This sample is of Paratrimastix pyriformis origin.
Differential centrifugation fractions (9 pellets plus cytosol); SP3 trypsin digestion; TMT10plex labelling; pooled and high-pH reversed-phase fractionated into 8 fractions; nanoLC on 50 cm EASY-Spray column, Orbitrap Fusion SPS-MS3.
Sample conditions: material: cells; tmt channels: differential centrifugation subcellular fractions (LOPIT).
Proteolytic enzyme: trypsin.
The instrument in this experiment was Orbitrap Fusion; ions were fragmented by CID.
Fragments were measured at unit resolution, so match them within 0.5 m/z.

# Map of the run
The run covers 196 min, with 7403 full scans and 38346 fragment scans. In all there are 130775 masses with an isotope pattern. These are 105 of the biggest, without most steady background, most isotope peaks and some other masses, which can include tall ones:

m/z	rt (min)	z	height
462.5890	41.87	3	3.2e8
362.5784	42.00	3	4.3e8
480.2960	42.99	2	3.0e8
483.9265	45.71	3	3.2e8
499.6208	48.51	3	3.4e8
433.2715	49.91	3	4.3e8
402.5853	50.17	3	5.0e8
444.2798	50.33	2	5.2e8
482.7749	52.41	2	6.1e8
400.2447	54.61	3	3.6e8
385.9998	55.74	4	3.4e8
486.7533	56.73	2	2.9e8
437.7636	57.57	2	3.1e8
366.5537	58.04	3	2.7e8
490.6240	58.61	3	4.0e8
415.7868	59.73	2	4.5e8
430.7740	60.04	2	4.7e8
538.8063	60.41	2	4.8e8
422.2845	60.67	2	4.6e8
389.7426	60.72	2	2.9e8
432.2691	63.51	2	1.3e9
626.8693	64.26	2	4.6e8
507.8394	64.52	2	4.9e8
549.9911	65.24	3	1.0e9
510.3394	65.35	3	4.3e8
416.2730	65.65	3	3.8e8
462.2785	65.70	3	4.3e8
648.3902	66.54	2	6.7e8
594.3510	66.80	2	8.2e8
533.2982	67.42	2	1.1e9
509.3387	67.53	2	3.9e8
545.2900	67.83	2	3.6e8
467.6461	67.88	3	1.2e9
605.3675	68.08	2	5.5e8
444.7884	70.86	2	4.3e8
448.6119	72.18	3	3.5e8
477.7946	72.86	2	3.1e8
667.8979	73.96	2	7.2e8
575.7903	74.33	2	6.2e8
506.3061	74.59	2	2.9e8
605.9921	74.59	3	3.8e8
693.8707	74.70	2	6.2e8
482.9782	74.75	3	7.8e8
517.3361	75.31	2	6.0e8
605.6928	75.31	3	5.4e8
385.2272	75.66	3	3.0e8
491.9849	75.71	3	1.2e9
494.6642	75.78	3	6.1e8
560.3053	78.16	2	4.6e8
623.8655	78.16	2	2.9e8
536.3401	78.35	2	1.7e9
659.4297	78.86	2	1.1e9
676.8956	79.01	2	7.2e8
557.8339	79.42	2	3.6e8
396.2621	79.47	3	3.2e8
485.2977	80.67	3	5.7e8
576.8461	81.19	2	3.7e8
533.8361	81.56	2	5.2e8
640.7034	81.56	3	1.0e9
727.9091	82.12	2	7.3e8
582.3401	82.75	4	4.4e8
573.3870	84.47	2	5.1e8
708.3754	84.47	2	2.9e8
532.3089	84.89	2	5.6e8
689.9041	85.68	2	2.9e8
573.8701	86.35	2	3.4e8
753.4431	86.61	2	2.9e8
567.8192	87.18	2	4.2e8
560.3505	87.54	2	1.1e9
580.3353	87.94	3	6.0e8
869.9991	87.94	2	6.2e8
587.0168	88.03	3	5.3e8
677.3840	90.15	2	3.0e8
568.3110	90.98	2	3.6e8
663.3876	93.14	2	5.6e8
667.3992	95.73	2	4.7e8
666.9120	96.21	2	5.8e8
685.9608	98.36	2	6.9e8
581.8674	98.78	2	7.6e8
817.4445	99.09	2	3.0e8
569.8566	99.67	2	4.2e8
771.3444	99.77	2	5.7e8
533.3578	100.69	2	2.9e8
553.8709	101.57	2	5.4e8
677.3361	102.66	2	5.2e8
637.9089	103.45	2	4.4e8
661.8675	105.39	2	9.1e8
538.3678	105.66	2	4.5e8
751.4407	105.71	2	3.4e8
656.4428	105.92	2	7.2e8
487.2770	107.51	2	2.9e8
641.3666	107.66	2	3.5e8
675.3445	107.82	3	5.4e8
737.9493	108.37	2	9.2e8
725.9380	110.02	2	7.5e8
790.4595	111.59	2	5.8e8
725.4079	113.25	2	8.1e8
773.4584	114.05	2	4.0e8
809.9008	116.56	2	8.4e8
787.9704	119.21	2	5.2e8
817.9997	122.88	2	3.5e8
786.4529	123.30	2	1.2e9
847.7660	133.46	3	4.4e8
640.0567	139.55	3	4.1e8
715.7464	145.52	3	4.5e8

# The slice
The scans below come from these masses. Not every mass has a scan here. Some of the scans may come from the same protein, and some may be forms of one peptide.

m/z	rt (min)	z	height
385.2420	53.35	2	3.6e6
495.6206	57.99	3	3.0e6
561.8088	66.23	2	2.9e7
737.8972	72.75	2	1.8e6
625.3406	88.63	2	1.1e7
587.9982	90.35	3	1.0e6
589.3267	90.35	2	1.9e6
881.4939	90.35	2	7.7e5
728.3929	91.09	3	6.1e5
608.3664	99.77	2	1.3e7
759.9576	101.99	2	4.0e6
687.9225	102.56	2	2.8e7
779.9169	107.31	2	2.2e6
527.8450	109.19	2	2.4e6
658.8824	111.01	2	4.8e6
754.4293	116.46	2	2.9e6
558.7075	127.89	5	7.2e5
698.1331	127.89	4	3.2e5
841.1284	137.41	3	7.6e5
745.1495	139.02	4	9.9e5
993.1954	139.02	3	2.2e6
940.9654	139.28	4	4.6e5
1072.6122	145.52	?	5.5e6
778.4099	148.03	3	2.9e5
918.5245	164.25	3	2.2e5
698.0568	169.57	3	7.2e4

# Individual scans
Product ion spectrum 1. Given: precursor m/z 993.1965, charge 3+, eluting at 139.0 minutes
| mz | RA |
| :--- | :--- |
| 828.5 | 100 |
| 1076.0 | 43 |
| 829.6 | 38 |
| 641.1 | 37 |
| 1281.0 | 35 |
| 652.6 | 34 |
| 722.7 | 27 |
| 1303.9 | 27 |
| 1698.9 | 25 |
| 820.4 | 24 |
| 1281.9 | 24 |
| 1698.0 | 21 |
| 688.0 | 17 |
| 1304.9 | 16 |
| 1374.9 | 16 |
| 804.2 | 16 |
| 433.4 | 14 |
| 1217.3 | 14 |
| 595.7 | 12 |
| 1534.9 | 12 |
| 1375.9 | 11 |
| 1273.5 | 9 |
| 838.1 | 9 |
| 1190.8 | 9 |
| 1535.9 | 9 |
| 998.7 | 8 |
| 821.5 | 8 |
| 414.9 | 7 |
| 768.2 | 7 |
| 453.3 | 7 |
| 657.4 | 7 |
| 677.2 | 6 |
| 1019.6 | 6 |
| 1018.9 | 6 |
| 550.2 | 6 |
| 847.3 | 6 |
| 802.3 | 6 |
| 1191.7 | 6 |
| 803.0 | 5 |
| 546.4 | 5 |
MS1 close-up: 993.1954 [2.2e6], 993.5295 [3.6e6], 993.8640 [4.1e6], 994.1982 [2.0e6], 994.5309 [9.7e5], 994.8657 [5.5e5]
Sequences that fit:
1. [+229.1629]-AVQEYPC[+57.0215]LIAC[+57.0215]YPNAGLPNALGK[+229.1629] (99%)
Peak identities:
828.5  y(6)
1076.0  b(17)(2+)
829.6  y(6)+i
641.1  y(11)(2+)
1281.0  y(11)
652.6  b(9)(2+)
722.7  y(12)(2+)
1303.9  b(9)
1698.9  b(12)+i
820.4  b(5)
1281.9  y(11)+i
1698.0  b(12)
688.0  b(10)(2+)
1304.9  b(9)+i
1374.9  b(10)
433.4  y(2)
1534.9  b(11)
1375.9  b(10)+i
1273.5  b(21)(2+)
838.1  y(14)(2+)
1190.8  b(8)
1535.9  b(11)+i
998.7  y(8)
821.5  b(5)+i
414.9  y(6)(2+)
768.2  b(11)(2+)
657.4  b(4)
1018.9  b(16)(2+)
1191.7  b(8)+i
546.4  y(3)

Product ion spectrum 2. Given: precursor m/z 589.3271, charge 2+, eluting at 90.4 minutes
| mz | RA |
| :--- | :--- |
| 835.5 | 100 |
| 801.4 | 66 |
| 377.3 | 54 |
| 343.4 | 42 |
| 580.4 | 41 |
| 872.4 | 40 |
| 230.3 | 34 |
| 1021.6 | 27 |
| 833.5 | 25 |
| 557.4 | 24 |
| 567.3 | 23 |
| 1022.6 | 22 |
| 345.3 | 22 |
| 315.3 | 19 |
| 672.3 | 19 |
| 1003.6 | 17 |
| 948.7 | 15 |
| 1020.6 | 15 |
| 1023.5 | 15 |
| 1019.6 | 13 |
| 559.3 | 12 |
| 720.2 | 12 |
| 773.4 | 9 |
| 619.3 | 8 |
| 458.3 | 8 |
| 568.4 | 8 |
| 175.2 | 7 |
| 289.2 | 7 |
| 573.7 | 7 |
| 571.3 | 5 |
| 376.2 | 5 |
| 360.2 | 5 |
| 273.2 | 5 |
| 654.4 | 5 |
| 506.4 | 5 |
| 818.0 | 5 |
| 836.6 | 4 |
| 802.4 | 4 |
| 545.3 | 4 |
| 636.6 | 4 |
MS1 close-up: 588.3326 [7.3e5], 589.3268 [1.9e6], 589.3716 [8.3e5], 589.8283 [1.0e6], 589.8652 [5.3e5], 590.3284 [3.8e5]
Sequences that fit:
1. [+229.1629]-DLTLEAMR (99%)
Peak identities:
801.4  b(5)
377.3  y(3)
580.4  precursor-H2O(2+)
872.4  b(6)
833.5  y(7)
345.3  b(1)
672.3  b(4)
1003.6  b(7)
559.3  b(3)
720.2  y(6)
773.4  a(5)
619.3  y(5)
458.3  b(2)
175.2  y(1)
289.2  y(2)-NH3
360.2  y(3)-NH3
654.4  b(4)-H2O
506.4  y(4)
802.4  b(5)+i

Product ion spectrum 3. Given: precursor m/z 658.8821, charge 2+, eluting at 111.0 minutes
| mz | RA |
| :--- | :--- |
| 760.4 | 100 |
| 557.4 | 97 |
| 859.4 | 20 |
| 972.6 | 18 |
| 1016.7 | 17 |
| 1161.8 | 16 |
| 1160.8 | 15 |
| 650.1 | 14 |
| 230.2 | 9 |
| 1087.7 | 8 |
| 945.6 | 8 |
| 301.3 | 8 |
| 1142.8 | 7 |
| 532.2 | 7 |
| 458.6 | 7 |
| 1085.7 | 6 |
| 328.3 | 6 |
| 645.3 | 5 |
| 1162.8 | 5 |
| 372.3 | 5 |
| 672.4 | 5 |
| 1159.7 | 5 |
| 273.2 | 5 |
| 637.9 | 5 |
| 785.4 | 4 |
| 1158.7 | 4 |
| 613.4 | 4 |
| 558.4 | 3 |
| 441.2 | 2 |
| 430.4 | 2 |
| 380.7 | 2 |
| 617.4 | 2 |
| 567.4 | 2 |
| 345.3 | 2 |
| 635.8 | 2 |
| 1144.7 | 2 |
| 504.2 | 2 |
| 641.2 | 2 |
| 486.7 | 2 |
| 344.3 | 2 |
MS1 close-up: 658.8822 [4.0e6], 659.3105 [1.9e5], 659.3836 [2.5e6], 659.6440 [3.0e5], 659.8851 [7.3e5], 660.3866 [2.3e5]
Sequences that fit:
1. [+229.1629]-AAC[+57.0215]LDVILGR (99%)
Peak identities:
760.4  b(5)
557.4  y(5)
859.4  b(6)
972.6  b(7)
1016.7  y(9)
650.1  precursor-H2O(2+)
945.6  y(8)
301.3  b(1)
1142.8  b(9)
532.2  b(3)
1085.7  b(8)
328.3  y(3)-NH3
645.3  b(4)
372.3  b(2)
672.4  y(6)
273.2  a(1)
785.4  y(7)
558.4  y(5)+i
441.2  y(4)-NH3
617.4  a(4)
345.3  y(3)
344.3  a(2)

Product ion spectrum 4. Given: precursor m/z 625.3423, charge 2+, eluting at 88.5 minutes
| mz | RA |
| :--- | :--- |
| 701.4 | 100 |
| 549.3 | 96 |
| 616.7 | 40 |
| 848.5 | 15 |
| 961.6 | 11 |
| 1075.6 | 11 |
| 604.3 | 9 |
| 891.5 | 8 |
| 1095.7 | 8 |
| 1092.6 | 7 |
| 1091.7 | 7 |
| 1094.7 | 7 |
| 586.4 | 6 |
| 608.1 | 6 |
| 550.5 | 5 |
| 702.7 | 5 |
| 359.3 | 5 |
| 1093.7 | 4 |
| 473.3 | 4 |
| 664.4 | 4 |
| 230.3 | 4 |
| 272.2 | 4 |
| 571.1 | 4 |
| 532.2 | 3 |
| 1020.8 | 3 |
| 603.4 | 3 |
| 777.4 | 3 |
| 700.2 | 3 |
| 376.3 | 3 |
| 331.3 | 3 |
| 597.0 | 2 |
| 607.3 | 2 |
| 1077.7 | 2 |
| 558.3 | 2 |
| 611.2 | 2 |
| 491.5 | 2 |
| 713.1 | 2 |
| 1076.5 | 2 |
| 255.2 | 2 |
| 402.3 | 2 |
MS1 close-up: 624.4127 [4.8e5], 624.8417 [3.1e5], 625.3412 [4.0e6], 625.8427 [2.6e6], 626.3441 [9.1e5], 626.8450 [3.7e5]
Sequences that fit:
1. [+229.1629]-ENLDFINR (99%)
Peak identities:
701.4  b(4)
549.3  y(4)
616.7  precursor-H2O(2+)
848.5  b(5)
961.6  b(6)
1075.6  b(7)
891.5  y(7)
586.4  b(3)
359.3  b(1)
473.3  b(2)
664.4  y(5)
272.2  y(2)-NH3
777.4  y(6)
331.3  a(1)
558.3  a(3)
1076.5  b(7)+i
402.3  y(3)

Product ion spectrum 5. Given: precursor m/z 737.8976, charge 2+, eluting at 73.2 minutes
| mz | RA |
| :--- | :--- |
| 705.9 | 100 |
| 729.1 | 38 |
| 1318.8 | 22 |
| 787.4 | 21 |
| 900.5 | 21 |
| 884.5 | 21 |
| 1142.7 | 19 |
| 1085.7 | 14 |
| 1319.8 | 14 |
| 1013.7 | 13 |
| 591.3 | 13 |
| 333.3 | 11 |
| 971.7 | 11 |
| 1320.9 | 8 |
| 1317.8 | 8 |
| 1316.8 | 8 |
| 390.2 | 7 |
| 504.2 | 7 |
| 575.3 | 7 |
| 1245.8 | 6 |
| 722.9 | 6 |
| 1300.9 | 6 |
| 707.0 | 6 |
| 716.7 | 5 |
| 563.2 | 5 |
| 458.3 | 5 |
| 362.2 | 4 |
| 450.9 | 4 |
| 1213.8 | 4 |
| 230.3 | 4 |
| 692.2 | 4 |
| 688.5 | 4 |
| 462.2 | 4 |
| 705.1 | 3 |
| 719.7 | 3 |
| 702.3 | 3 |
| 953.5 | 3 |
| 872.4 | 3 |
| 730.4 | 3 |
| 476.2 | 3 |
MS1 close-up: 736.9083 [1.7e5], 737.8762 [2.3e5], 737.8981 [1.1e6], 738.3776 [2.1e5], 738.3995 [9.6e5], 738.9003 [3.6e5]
Sequences that fit: no peptide assigned

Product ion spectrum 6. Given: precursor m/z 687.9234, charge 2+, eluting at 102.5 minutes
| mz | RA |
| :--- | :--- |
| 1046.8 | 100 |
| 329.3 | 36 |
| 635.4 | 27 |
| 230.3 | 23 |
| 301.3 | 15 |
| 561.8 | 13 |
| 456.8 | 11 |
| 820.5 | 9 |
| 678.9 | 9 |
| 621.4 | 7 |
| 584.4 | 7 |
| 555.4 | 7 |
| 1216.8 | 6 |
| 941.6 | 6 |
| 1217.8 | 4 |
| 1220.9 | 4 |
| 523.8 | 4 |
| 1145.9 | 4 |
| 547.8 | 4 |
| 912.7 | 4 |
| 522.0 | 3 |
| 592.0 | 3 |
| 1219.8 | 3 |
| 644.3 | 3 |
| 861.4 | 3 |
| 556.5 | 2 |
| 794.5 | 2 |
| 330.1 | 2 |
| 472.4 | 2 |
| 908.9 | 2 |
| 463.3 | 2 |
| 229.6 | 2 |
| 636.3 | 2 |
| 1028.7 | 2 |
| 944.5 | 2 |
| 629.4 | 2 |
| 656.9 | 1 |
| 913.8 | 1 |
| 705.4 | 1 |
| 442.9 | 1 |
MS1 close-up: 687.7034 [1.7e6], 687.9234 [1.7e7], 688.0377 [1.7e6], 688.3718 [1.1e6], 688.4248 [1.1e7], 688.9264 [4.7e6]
Sequences that fit:
1. [+229.1629]-VPEK[+229.1629]PLFS (85%)
Peak identities:
1046.8  y(7)
329.3  b(1)
635.4  b(7)(2+)
301.3  a(1)
561.8  b(6)(2+)
456.8  b(4)(2+)
820.5  y(5)
678.9  precursor-H2O(2+)
555.4  b(3)
523.8  y(7)(2+)
912.7  b(4)
556.5  b(3)+i
913.8  b(4)+i

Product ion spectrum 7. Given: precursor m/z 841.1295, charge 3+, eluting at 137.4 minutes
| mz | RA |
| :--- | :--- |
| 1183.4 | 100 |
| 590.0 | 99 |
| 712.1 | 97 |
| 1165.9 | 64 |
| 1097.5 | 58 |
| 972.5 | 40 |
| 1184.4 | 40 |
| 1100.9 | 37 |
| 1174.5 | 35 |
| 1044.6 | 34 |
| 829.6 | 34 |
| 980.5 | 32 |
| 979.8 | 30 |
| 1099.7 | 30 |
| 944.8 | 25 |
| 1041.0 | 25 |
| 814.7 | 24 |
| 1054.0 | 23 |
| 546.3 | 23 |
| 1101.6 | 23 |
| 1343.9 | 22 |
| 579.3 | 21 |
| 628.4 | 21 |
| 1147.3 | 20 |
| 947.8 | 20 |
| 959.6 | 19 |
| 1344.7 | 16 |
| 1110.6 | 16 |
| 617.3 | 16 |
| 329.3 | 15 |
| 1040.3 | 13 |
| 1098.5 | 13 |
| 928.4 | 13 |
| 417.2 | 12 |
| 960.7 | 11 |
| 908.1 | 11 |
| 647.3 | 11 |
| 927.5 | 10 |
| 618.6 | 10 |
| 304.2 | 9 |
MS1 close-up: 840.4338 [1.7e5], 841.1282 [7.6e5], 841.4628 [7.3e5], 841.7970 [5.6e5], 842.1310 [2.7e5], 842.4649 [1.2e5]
Sequences that fit:
1. [+229.1629]-VIGEWIGDEDLK[+229.1629]EYLQR (99%)
Peak identities:
590.0  y(7)(2+)
712.1  y(9)(2+)
1097.5  y(16)(2+)
972.5  b(13)(2+)
1174.5  b(16)(2+)
1044.6  b(14)-H2O(2+)
1099.7  b(8)
1041.0  y(15)(2+)
814.7  b(5)
1054.0  b(14)(2+)
1101.6  b(15)-H2O(2+) or b(15)-NH3(2+)
1343.9  b(10)
579.3  y(4)
628.4  b(4)
947.8  y(13)(2+)
1344.7  b(10)+i
1110.6  b(15)(2+)
329.3  b(1)
647.3  y(8)(2+)
927.5  b(6)

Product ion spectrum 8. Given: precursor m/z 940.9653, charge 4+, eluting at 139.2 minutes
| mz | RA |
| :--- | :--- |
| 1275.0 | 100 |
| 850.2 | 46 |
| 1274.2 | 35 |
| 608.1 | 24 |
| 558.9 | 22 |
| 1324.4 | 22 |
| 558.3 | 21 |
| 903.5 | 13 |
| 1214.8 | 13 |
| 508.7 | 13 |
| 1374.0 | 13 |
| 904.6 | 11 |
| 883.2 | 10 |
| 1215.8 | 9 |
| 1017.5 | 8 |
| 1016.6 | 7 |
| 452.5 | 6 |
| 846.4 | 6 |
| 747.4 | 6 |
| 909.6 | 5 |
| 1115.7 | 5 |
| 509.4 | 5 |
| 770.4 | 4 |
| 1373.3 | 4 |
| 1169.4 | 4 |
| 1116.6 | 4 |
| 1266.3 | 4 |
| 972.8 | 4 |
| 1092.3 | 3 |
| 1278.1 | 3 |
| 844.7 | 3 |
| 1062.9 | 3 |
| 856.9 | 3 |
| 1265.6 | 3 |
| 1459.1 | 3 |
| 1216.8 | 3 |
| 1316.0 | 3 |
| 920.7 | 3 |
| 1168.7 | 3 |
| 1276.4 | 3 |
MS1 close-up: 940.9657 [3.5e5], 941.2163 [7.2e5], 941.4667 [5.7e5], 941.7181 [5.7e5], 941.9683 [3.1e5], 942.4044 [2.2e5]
Sequences that fit:
1. [+229.1629]-TMN[+0.9840]GLVGLVVPNPDGVAHWC[+57.0215]QTNGQDPALAQDR (80%)
Peak identities:
850.2  y(23)(3+)
1274.2  y(23)(2+)
608.1  b(10)(2+)
558.3  b(9)(2+)
903.5  b(7)
1214.8  b(10)
508.7  b(8)(2+)
883.2  y(24)(3+)
1215.8  b(10)+i
1016.6  b(8)
846.4  b(6)
747.4  b(5)
1115.7  b(9)
770.4  y(7)
1373.3  y(25)(2+)
1116.6  b(9)+i
1168.7  y(21)(2+)

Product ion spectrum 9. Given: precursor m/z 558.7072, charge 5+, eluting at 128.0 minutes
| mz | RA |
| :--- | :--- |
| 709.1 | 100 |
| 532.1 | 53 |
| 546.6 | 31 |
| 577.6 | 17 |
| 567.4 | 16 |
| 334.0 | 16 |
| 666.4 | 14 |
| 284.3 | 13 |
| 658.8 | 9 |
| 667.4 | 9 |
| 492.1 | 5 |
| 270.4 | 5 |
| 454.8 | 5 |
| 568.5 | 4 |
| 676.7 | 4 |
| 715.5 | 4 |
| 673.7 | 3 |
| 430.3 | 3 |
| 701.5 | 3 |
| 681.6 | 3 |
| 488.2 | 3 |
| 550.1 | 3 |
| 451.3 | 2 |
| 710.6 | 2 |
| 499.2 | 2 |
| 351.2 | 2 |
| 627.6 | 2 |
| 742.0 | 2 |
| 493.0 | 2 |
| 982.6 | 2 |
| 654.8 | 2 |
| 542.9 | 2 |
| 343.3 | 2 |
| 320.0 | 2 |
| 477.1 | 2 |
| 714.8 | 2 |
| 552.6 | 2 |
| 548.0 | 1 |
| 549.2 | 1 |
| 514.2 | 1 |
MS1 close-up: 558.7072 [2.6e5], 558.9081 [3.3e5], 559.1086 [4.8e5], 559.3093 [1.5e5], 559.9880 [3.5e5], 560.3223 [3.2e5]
Sequences that fit:
1. [+229.1629]-LSHVPFQDAHIGYLPLAHIFER (99%)
Peak identities:
709.1  y(18)(3+)
546.6  y(14)(3+)
577.6  b(8)(2+)
567.4  b(3)
334.0  b(4)(2+)
666.4  b(4)
284.3  b(3)(2+)
658.8  y(11)(2+)
568.5  b(3)+i
676.7  y(17)(3+)
430.3  b(2)
701.5  y(5)
681.6  b(10)(2+)
451.3  y(3)
343.3  b(1)

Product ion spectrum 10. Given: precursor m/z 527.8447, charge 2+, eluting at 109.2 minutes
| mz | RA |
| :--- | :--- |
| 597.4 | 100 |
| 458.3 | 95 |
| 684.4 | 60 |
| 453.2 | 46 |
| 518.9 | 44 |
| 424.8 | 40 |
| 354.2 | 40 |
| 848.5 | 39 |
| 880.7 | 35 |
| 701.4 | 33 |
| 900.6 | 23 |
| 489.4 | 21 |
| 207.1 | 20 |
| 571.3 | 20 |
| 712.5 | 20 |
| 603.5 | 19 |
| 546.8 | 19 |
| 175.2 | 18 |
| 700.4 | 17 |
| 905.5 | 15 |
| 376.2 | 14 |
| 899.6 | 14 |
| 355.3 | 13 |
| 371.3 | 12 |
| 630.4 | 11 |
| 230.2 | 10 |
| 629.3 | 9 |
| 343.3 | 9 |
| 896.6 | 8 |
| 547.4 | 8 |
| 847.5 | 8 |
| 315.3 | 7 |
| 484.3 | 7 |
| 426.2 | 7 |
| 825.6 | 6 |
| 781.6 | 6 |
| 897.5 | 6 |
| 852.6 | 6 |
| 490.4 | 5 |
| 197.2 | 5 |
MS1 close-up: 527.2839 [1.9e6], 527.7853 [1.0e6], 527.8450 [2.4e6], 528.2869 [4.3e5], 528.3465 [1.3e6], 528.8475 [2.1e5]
Sequences that fit:
1. [+229.1629]-LDIPLVR (90%)
2. [+229.1629]-LDILPVR (10%)
The peaks leave doubt about the order of one residue pair.
Peak identities (best match):
597.4  y(5)
458.3  b(2)
518.9  precursor-H2O(2+)
880.7  b(6)
571.3  b(3)
712.5  y(6)
175.2  y(1)
343.3  b(1)
315.3  a(1)
484.3  y(4)
781.6  b(5)
852.6  a(6)

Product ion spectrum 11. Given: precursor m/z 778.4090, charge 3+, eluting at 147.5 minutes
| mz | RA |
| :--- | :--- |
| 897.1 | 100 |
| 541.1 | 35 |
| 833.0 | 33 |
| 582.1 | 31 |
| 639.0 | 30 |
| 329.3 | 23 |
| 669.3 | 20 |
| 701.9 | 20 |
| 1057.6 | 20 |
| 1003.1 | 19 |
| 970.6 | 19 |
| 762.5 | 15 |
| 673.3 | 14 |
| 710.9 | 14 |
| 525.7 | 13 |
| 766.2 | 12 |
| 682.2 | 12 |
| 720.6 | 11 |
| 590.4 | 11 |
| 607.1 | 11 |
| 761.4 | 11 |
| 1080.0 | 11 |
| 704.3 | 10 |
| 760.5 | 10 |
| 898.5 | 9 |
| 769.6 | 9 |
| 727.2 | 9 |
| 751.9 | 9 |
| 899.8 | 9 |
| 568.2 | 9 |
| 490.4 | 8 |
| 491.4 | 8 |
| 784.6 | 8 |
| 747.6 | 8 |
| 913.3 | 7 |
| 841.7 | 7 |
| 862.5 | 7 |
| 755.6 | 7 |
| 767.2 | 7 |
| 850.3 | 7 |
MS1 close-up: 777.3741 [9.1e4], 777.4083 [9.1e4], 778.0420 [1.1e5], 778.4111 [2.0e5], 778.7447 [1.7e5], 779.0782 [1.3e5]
Sequences that fit:
1. [+229.1629]-ATHPDLADLLSGMLQPDPGR (90%)
Peak identities:
897.1  b(15)(2+)
541.1  y(5)
833.0  b(14)(2+)
582.1  b(9)(2+)
639.0  b(10)(2+)
329.3  y(3)
669.3  y(6)
701.9  b(12)-H2O(2+)
1057.6  y(10)
1003.1  b(17)(2+)
970.6  y(9)
710.9  b(12)(2+)
1080.0  b(19)(2+)

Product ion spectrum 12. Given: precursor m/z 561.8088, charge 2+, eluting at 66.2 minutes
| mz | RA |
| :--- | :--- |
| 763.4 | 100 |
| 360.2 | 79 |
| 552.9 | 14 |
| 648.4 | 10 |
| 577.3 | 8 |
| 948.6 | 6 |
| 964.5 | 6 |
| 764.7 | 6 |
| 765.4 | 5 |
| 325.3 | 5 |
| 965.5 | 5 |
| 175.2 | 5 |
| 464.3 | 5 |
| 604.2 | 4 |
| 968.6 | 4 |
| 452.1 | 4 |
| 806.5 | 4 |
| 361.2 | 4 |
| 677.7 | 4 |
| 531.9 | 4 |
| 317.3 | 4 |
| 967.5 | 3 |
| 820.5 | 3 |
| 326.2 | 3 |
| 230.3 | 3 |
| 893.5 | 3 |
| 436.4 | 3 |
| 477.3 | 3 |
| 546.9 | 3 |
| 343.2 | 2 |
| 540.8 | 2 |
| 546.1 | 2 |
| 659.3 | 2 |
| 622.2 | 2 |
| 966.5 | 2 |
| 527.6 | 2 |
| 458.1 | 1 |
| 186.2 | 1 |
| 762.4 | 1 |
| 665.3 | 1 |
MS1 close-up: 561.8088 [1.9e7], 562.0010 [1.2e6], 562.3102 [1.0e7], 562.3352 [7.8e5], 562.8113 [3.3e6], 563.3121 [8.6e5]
Sequences that fit:
1. [+229.1629]-SFLADGQR (99%)
Peak identities:
763.4  b(5)
360.2  y(3)
552.9  precursor-H2O(2+)
648.4  b(4)
577.3  b(3)
948.6  b(7)
175.2  y(1)
464.3  b(2)
806.5  y(7)
361.2  y(3)+i
317.3  b(1)
820.5  b(6)
436.4  a(2)
343.2  y(3)-NH3
659.3  y(6)

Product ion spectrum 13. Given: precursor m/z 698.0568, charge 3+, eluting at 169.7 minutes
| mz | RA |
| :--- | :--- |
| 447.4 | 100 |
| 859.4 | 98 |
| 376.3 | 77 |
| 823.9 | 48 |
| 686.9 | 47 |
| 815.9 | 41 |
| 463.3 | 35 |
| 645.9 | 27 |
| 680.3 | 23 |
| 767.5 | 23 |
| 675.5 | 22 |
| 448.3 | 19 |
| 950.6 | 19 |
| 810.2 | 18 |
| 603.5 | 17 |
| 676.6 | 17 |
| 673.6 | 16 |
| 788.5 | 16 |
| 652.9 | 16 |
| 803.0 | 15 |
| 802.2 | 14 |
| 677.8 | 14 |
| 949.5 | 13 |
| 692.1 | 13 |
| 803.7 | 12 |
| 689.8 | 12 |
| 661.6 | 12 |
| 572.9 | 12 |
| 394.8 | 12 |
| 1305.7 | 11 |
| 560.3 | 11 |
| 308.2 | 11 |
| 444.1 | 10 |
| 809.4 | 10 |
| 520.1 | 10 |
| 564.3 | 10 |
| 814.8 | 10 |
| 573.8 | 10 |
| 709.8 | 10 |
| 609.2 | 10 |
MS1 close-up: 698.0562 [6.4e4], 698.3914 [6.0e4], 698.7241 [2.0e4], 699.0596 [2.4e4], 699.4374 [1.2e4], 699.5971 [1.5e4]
Sequences that fit:
1. YDLAPELFGQAVLDLAK[+229.1629] (99%)
Peak identities:
447.4  y(2)
859.4  b(16)(2+)
376.3  y(1)
823.9  b(15)(2+)
815.9  y(13)(2+)
463.3  b(4)
645.9  y(10)(2+)
675.5  y(4)
448.3  y(2)+i
603.5  b(11)(2+)
788.5  y(5)
652.9  b(12)(2+)
949.5  b(8)
692.1  precursor-H2O(3+)
394.8  y(5)(2+)
560.3  b(5)
709.8  b(13)(2+)

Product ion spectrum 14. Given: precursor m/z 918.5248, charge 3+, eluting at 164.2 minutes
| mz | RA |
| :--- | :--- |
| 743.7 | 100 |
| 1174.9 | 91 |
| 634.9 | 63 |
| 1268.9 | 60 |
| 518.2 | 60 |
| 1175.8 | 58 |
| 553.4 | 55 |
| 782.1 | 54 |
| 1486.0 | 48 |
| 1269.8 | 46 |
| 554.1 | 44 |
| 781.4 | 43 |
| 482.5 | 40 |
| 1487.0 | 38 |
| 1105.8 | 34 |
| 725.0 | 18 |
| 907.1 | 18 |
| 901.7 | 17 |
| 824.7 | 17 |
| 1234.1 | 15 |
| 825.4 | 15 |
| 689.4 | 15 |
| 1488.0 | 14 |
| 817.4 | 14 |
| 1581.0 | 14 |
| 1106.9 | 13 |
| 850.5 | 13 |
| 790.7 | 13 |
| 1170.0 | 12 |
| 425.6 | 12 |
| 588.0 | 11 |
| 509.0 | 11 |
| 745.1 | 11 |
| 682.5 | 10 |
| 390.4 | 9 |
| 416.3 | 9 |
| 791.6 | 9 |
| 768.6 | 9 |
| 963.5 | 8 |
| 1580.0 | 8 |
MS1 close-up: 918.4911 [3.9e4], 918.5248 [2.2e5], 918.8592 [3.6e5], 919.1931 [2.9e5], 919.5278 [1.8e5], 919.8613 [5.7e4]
Sequences that fit:
1. [+229.1629]-PAINGPALAAYPTLPFLQTATGALR (90%)
Peak identities:
743.7  y(14)(2+)
1174.9  y(11)
1268.9  b(11)
518.2  b(9)(2+)
1175.8  y(11)+i
553.4  b(10)(2+)
1486.0  y(14)
1269.8  b(11)+i
482.5  b(8)(2+)
1487.0  y(14)+i
1105.8  b(10)
725.0  b(13)-H2O(2+)
1234.1  b(23)(2+)
689.4  y(7)
817.4  y(8)
1106.9  b(10)+i
850.5  b(7)
790.7  b(14)(2+)
1170.0  b(21)(2+) or y(23)-H2O(2+)
588.0  y(11)(2+)
682.5  b(5)
390.4  b(6)(2+)
416.3  y(4)
963.5  b(8)
1580.0  b(14)

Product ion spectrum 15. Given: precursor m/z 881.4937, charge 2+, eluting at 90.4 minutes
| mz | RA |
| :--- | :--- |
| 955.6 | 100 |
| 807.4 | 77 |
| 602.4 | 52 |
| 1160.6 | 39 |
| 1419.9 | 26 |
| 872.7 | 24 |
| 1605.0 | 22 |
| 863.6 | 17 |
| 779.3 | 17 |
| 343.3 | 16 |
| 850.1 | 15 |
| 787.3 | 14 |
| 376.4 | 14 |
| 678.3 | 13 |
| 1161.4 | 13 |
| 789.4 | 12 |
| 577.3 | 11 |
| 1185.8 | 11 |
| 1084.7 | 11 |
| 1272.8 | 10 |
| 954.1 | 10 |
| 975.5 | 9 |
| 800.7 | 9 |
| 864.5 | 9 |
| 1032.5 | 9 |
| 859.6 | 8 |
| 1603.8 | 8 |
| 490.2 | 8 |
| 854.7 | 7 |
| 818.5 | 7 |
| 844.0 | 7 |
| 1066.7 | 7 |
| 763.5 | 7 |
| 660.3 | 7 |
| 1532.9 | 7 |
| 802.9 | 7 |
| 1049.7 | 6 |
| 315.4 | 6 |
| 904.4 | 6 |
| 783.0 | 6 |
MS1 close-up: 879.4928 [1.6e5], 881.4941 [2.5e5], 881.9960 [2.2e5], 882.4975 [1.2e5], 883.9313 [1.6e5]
Sequences that fit:
1. [+229.1629]-IFSTEPAGQPEK[+229.1629] (99%)
Peak identities:
955.6  y(7)
807.4  b(5)
602.4  y(3)
1160.6  b(9)
1419.9  y(11)
872.7  precursor-H2O(2+)
779.3  a(5)
343.3  b(1)
787.3  y(5)
376.4  y(1)
678.3  b(4)
789.4  b(5)-H2O
577.3  b(3)
1185.8  y(9)
1084.7  y(8)
1272.8  y(10)
975.5  b(7)
1032.5  b(8)
490.2  b(2)
1066.7  y(8)-H2O
660.3  b(4)-H2O
315.4  a(1)
904.4  b(6)

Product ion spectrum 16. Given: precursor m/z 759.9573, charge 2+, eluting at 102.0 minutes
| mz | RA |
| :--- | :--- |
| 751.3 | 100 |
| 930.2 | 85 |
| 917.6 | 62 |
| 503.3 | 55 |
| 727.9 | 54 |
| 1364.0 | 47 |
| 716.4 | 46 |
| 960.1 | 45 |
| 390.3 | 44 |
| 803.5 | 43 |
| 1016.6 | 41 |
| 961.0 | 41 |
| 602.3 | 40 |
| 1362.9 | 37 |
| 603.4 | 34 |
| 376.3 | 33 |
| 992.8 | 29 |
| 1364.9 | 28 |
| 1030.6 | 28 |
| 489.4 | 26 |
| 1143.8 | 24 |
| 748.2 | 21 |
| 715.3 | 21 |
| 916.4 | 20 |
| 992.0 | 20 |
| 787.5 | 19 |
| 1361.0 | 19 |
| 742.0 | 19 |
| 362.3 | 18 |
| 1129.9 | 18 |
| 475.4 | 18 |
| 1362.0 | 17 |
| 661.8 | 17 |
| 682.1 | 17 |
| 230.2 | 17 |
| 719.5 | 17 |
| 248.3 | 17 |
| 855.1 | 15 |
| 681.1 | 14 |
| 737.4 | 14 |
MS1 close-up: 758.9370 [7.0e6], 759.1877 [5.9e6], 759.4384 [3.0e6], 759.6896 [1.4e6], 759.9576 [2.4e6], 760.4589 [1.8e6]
Sequences that fit:
1. [+229.1629]-C[+57.0215]IVNSLNLK[+229.1629] (99%)
Peak identities:
751.3  precursor-H2O(2+)
917.6  y(6)
503.3  b(2)
716.4  b(4) or y(4)
390.3  b(1)
803.5  y(5)
1016.6  y(7)
602.3  b(3)
376.3  y(1)
1030.6  b(7)
489.4  y(2)
1143.8  b(8)
916.4  b(6)
362.3  a(1)
1129.9  y(8)
475.4  a(2)

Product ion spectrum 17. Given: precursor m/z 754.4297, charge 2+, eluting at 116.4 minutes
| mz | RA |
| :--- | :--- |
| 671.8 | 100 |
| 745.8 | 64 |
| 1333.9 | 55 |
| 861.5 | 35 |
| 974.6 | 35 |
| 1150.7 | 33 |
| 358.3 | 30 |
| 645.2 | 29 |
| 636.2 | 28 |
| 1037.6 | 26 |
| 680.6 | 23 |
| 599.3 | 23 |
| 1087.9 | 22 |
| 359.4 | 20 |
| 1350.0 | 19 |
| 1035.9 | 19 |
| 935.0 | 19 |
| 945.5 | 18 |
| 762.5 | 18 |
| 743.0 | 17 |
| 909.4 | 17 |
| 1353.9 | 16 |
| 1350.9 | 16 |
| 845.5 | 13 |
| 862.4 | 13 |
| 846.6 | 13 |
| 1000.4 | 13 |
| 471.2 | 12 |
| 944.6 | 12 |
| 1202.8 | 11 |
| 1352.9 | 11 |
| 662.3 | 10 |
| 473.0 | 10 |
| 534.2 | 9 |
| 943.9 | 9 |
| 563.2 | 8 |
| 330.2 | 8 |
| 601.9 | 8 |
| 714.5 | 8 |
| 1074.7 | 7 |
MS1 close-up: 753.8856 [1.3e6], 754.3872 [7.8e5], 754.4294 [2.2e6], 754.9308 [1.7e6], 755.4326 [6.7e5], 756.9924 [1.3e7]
Sequences that fit:
1. [+229.1629]-QLQYVILMDR (99%)
Peak identities:
745.8  precursor-H2O(2+)
1333.9  b(9)
861.5  b(5)
974.6  b(6)
1150.7  y(9)
358.3  b(1)
1037.6  y(8)
599.3  b(3)
1087.9  b(7)
762.5  b(4)
909.4  y(7)
862.4  b(5)+i
471.2  b(2)
534.2  y(4)
330.2  a(1)

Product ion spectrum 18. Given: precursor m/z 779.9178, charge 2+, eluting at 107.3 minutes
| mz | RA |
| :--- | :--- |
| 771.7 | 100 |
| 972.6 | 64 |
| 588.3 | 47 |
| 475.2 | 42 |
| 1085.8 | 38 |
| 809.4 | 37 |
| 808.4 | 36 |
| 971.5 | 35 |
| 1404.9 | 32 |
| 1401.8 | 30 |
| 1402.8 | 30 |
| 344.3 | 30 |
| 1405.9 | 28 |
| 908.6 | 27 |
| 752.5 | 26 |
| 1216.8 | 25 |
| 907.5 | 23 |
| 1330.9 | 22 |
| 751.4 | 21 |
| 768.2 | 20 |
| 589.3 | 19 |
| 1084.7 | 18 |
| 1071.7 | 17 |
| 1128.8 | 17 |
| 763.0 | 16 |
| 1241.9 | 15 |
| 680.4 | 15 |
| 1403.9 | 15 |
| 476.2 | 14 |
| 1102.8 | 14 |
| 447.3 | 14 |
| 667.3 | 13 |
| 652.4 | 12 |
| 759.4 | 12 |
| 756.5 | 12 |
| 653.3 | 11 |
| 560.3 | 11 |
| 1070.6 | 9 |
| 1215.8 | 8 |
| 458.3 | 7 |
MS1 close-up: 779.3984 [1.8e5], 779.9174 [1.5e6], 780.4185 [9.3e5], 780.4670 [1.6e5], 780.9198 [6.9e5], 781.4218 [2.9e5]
Sequences that fit:
1. [+229.1629]-NMIYGVYGLGSR (99%)
Peak identities:
771.7  precursor-NH3(2+)
588.3  b(3)
475.2  b(2)
808.4  y(8) or b(5)
971.5  y(9)
344.3  b(1)
907.5  b(6)
751.4  b(4) or y(7)
589.3  b(3)+i
1084.7  y(10)
476.2  b(2)+i
447.3  a(2)
652.4  y(6)
560.3  a(3)
1070.6  b(7)
1215.8  y(11)
458.3  b(2)-NH3

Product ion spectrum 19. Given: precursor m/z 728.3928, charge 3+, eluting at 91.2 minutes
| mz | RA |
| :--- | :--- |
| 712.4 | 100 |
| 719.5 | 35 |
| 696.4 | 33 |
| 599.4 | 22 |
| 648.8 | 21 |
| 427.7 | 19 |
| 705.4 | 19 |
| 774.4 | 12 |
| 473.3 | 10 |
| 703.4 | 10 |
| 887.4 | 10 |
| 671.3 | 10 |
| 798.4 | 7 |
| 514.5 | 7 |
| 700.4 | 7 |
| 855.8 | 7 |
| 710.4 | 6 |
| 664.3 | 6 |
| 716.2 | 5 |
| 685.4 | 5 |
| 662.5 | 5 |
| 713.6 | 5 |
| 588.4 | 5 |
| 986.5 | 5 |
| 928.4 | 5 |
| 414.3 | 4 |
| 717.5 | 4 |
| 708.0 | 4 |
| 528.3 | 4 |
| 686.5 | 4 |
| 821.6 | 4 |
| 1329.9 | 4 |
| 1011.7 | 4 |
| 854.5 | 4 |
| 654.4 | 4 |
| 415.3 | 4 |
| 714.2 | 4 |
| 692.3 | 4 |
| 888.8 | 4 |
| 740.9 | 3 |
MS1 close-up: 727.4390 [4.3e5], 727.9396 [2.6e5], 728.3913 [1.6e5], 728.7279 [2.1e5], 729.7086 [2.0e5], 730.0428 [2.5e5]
Sequences that fit:
1. [+229.1629]-RGAQPDTLEVLADDGAAVR (90%)
Peak identities:
696.4  b(11)-H2O(2+)
599.4  b(9)(2+)
648.8  b(10)(2+)
427.7  b(6)(2+)
705.4  b(11)(2+)
774.4  y(8)
473.3  y(5)
703.4  y(7)
887.4  y(9)
798.4  b(13)(2+)
685.4  y(7)-H2O
588.4  y(6)
986.5  y(10)
854.5  b(6)

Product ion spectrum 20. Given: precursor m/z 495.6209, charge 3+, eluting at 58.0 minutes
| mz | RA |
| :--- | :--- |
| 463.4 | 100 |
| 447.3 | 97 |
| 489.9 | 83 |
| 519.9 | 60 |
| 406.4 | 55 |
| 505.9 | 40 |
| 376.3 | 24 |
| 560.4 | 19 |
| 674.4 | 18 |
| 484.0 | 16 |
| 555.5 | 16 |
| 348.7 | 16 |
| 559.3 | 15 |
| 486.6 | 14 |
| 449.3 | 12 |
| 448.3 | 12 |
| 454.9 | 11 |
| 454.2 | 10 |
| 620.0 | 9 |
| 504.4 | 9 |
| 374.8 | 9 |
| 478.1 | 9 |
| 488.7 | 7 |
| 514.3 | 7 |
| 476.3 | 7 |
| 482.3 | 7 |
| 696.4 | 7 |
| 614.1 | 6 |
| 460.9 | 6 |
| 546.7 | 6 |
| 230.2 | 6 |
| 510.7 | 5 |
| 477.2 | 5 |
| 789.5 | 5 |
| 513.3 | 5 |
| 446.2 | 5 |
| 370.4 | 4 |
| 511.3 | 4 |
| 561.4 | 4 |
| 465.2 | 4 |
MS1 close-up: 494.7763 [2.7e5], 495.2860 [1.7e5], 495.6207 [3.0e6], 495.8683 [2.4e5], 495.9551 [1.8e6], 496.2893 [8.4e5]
Sequences that fit:
1. [+229.1629]-TLDHDNIAK[+229.1629] (99%)
Peak identities:
463.4  b(6)(2+)
447.3  y(2)
489.9  precursor-H2O(3+)
519.9  b(7)(2+)
406.4  b(5)(2+)
376.3  y(1)
560.4  y(3)
674.4  y(4)
555.5  b(8)(2+)
348.7  b(4)(2+)
559.3  b(3)
448.3  y(2)+i
454.9  y(6)-H2O(2+) or b(6)-NH3(2+)
454.2  b(6)-H2O(2+)
696.4  b(4)
789.5  y(5)
561.4  y(3)+i

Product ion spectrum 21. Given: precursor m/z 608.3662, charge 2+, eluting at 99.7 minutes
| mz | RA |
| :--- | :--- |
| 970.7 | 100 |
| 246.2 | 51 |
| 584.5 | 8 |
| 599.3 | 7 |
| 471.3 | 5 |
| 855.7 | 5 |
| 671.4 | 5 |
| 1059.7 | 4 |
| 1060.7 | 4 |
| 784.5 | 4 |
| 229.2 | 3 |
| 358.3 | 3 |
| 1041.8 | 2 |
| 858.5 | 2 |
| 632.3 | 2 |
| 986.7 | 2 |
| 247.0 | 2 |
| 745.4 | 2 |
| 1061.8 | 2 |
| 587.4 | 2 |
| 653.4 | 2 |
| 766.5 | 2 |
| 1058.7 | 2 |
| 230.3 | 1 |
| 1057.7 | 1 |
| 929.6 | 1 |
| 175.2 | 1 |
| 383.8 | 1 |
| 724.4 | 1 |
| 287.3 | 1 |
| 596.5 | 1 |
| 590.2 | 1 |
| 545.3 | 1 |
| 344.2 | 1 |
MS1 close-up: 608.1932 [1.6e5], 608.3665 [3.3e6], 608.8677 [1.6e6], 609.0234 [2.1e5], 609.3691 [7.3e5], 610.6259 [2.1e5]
Sequences that fit:
1. [+229.1629]-GALLSLADAR (99%)
Peak identities:
970.7  b(8)
246.2  y(2)
584.5  b(4)
599.3  precursor-H2O(2+)
471.3  b(3)
855.7  b(7)
671.4  b(5)
784.5  b(6)
229.2  y(2)-NH3
358.3  b(2)
1041.8  b(9)
858.5  y(8)
632.3  y(6)
745.4  y(7)
175.2  y(1)

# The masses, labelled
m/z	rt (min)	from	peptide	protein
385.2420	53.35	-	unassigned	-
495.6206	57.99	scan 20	[+229.1629]-TLDHDNIAK[+229.1629]	CAMK family protein kinase (A0ABQ8UGN9)
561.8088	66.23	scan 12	[+229.1629]-SFLADGQR	Fatty acyl-CoA synthetase A (A0ABQ8UKW5)
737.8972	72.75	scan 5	unassigned	-
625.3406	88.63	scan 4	[+229.1629]-ENLDFINR	Fatty acyl-CoA synthetase A (A0ABQ8UKW5)
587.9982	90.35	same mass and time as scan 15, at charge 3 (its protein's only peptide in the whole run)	[+229.1629]-IFSTEPAGQPEK[+229.1629]	Uncharacterized protein (A0ABQ8UFI6) (rests on one peptide)
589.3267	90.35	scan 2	[+229.1629]-DLTLEAMR	CAMK family protein kinase (A0ABQ8UGN9)
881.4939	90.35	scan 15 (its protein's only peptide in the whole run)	[+229.1629]-IFSTEPAGQPEK[+229.1629]	Uncharacterized protein (A0ABQ8UFI6) (rests on one peptide)
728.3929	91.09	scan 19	[+229.1629]-RGAQPDTLEVLADDGAAVR	Methionine synthase (A0ABQ8UIL1)
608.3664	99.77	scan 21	[+229.1629]-GALLSLADAR	Methionine synthase (A0ABQ8UIL1)
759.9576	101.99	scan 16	[+229.1629]-C[+57.0215]IVNSLNLK[+229.1629]	Methionine synthase (A0ABQ8UIL1)
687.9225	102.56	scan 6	[+229.1629]-VPEK[+229.1629]PLFS	Fatty acyl-CoA synthetase A (A0ABQ8UKW5)
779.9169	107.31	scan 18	[+229.1629]-NMIYGVYGLGSR	Fatty acyl-CoA synthetase A (A0ABQ8UKW5)
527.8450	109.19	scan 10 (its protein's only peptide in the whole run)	[+229.1629]-LDIPLVR	Uncharacterized protein (A0ABQ8UUM9) (rests on one peptide)
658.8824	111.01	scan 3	[+229.1629]-AAC[+57.0215]LDVILGR	Methionine synthase (A0ABQ8UIL1)
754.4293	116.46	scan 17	[+229.1629]-QLQYVILMDR	Fatty acyl-CoA synthetase A (A0ABQ8UKW5)
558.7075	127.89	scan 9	[+229.1629]-LSHVPFQDAHIGYLPLAHIFER	Fatty acyl-CoA synthetase A (A0ABQ8UKW5)
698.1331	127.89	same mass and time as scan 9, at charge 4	[+229.1629]-LSHVPFQDAHIGYLPLAHIFER	Fatty acyl-CoA synthetase A (A0ABQ8UKW5)
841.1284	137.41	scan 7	[+229.1629]-VIGEWIGDEDLK[+229.1629]EYLQR	CAMK family protein kinase (A0ABQ8UGN9)
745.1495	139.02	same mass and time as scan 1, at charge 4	[+229.1629]-AVQEYPC[+57.0215]LIAC[+57.0215]YPNAGLPNALGK[+229.1629]	Methionine synthase (A0ABQ8UIL1)
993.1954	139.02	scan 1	[+229.1629]-AVQEYPC[+57.0215]LIAC[+57.0215]YPNAGLPNALGK[+229.1629]	Methionine synthase (A0ABQ8UIL1)
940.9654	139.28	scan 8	[+229.1629]-TMN[+0.9840]GLVGLVVPNPDGVAHWC[+57.0215]QTNGQDPALAQDR (uncertain)	Fatty acyl-CoA synthetase A (A0ABQ8UKW5), if the peptide is right
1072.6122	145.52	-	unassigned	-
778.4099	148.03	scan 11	[+229.1629]-ATHPDLADLLSGMLQPDPGR	CAMK family protein kinase (A0ABQ8UGN9)
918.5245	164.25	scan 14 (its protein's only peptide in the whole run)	[+229.1629]-PAINGPALAAYPTLPFLQTATGALR	E3 ubiquitin-protein ligase (A0ABQ8UMF3) (rests on one peptide)
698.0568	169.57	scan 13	YDLAPELFGQAVLDLAK[+229.1629]	Methionine synthase (A0ABQ8UIL1)

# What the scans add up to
- Scans 1, 3, 13, 16, 19 and 21: 6 peptides of Methionine synthase (PAPYR_5128, A0ABQ8UIL1). These scans cover residues 262-301, 482-490, 625-634, 921-930 and 1031-1049 of its 1103 residues.
- Scans 2, 7, 11 and 20: 4 peptides of CAMK family protein kinase (PAPYR_6907, A0ABQ8UGN9). These scans cover residues 69-77, 92-108, 142-149 and 242-261 of its 320 residues.
- Scans 4, 6, 9, 12, 17 and 18: 6 peptides of Fatty acyl-CoA synthetase A (PAPYR_5123, A0ABQ8UKW5). These scans cover residues 53-60, 146-153, 160-169, 232-265 and 699-706 of its 706 residues. Scan 8 may belong here too.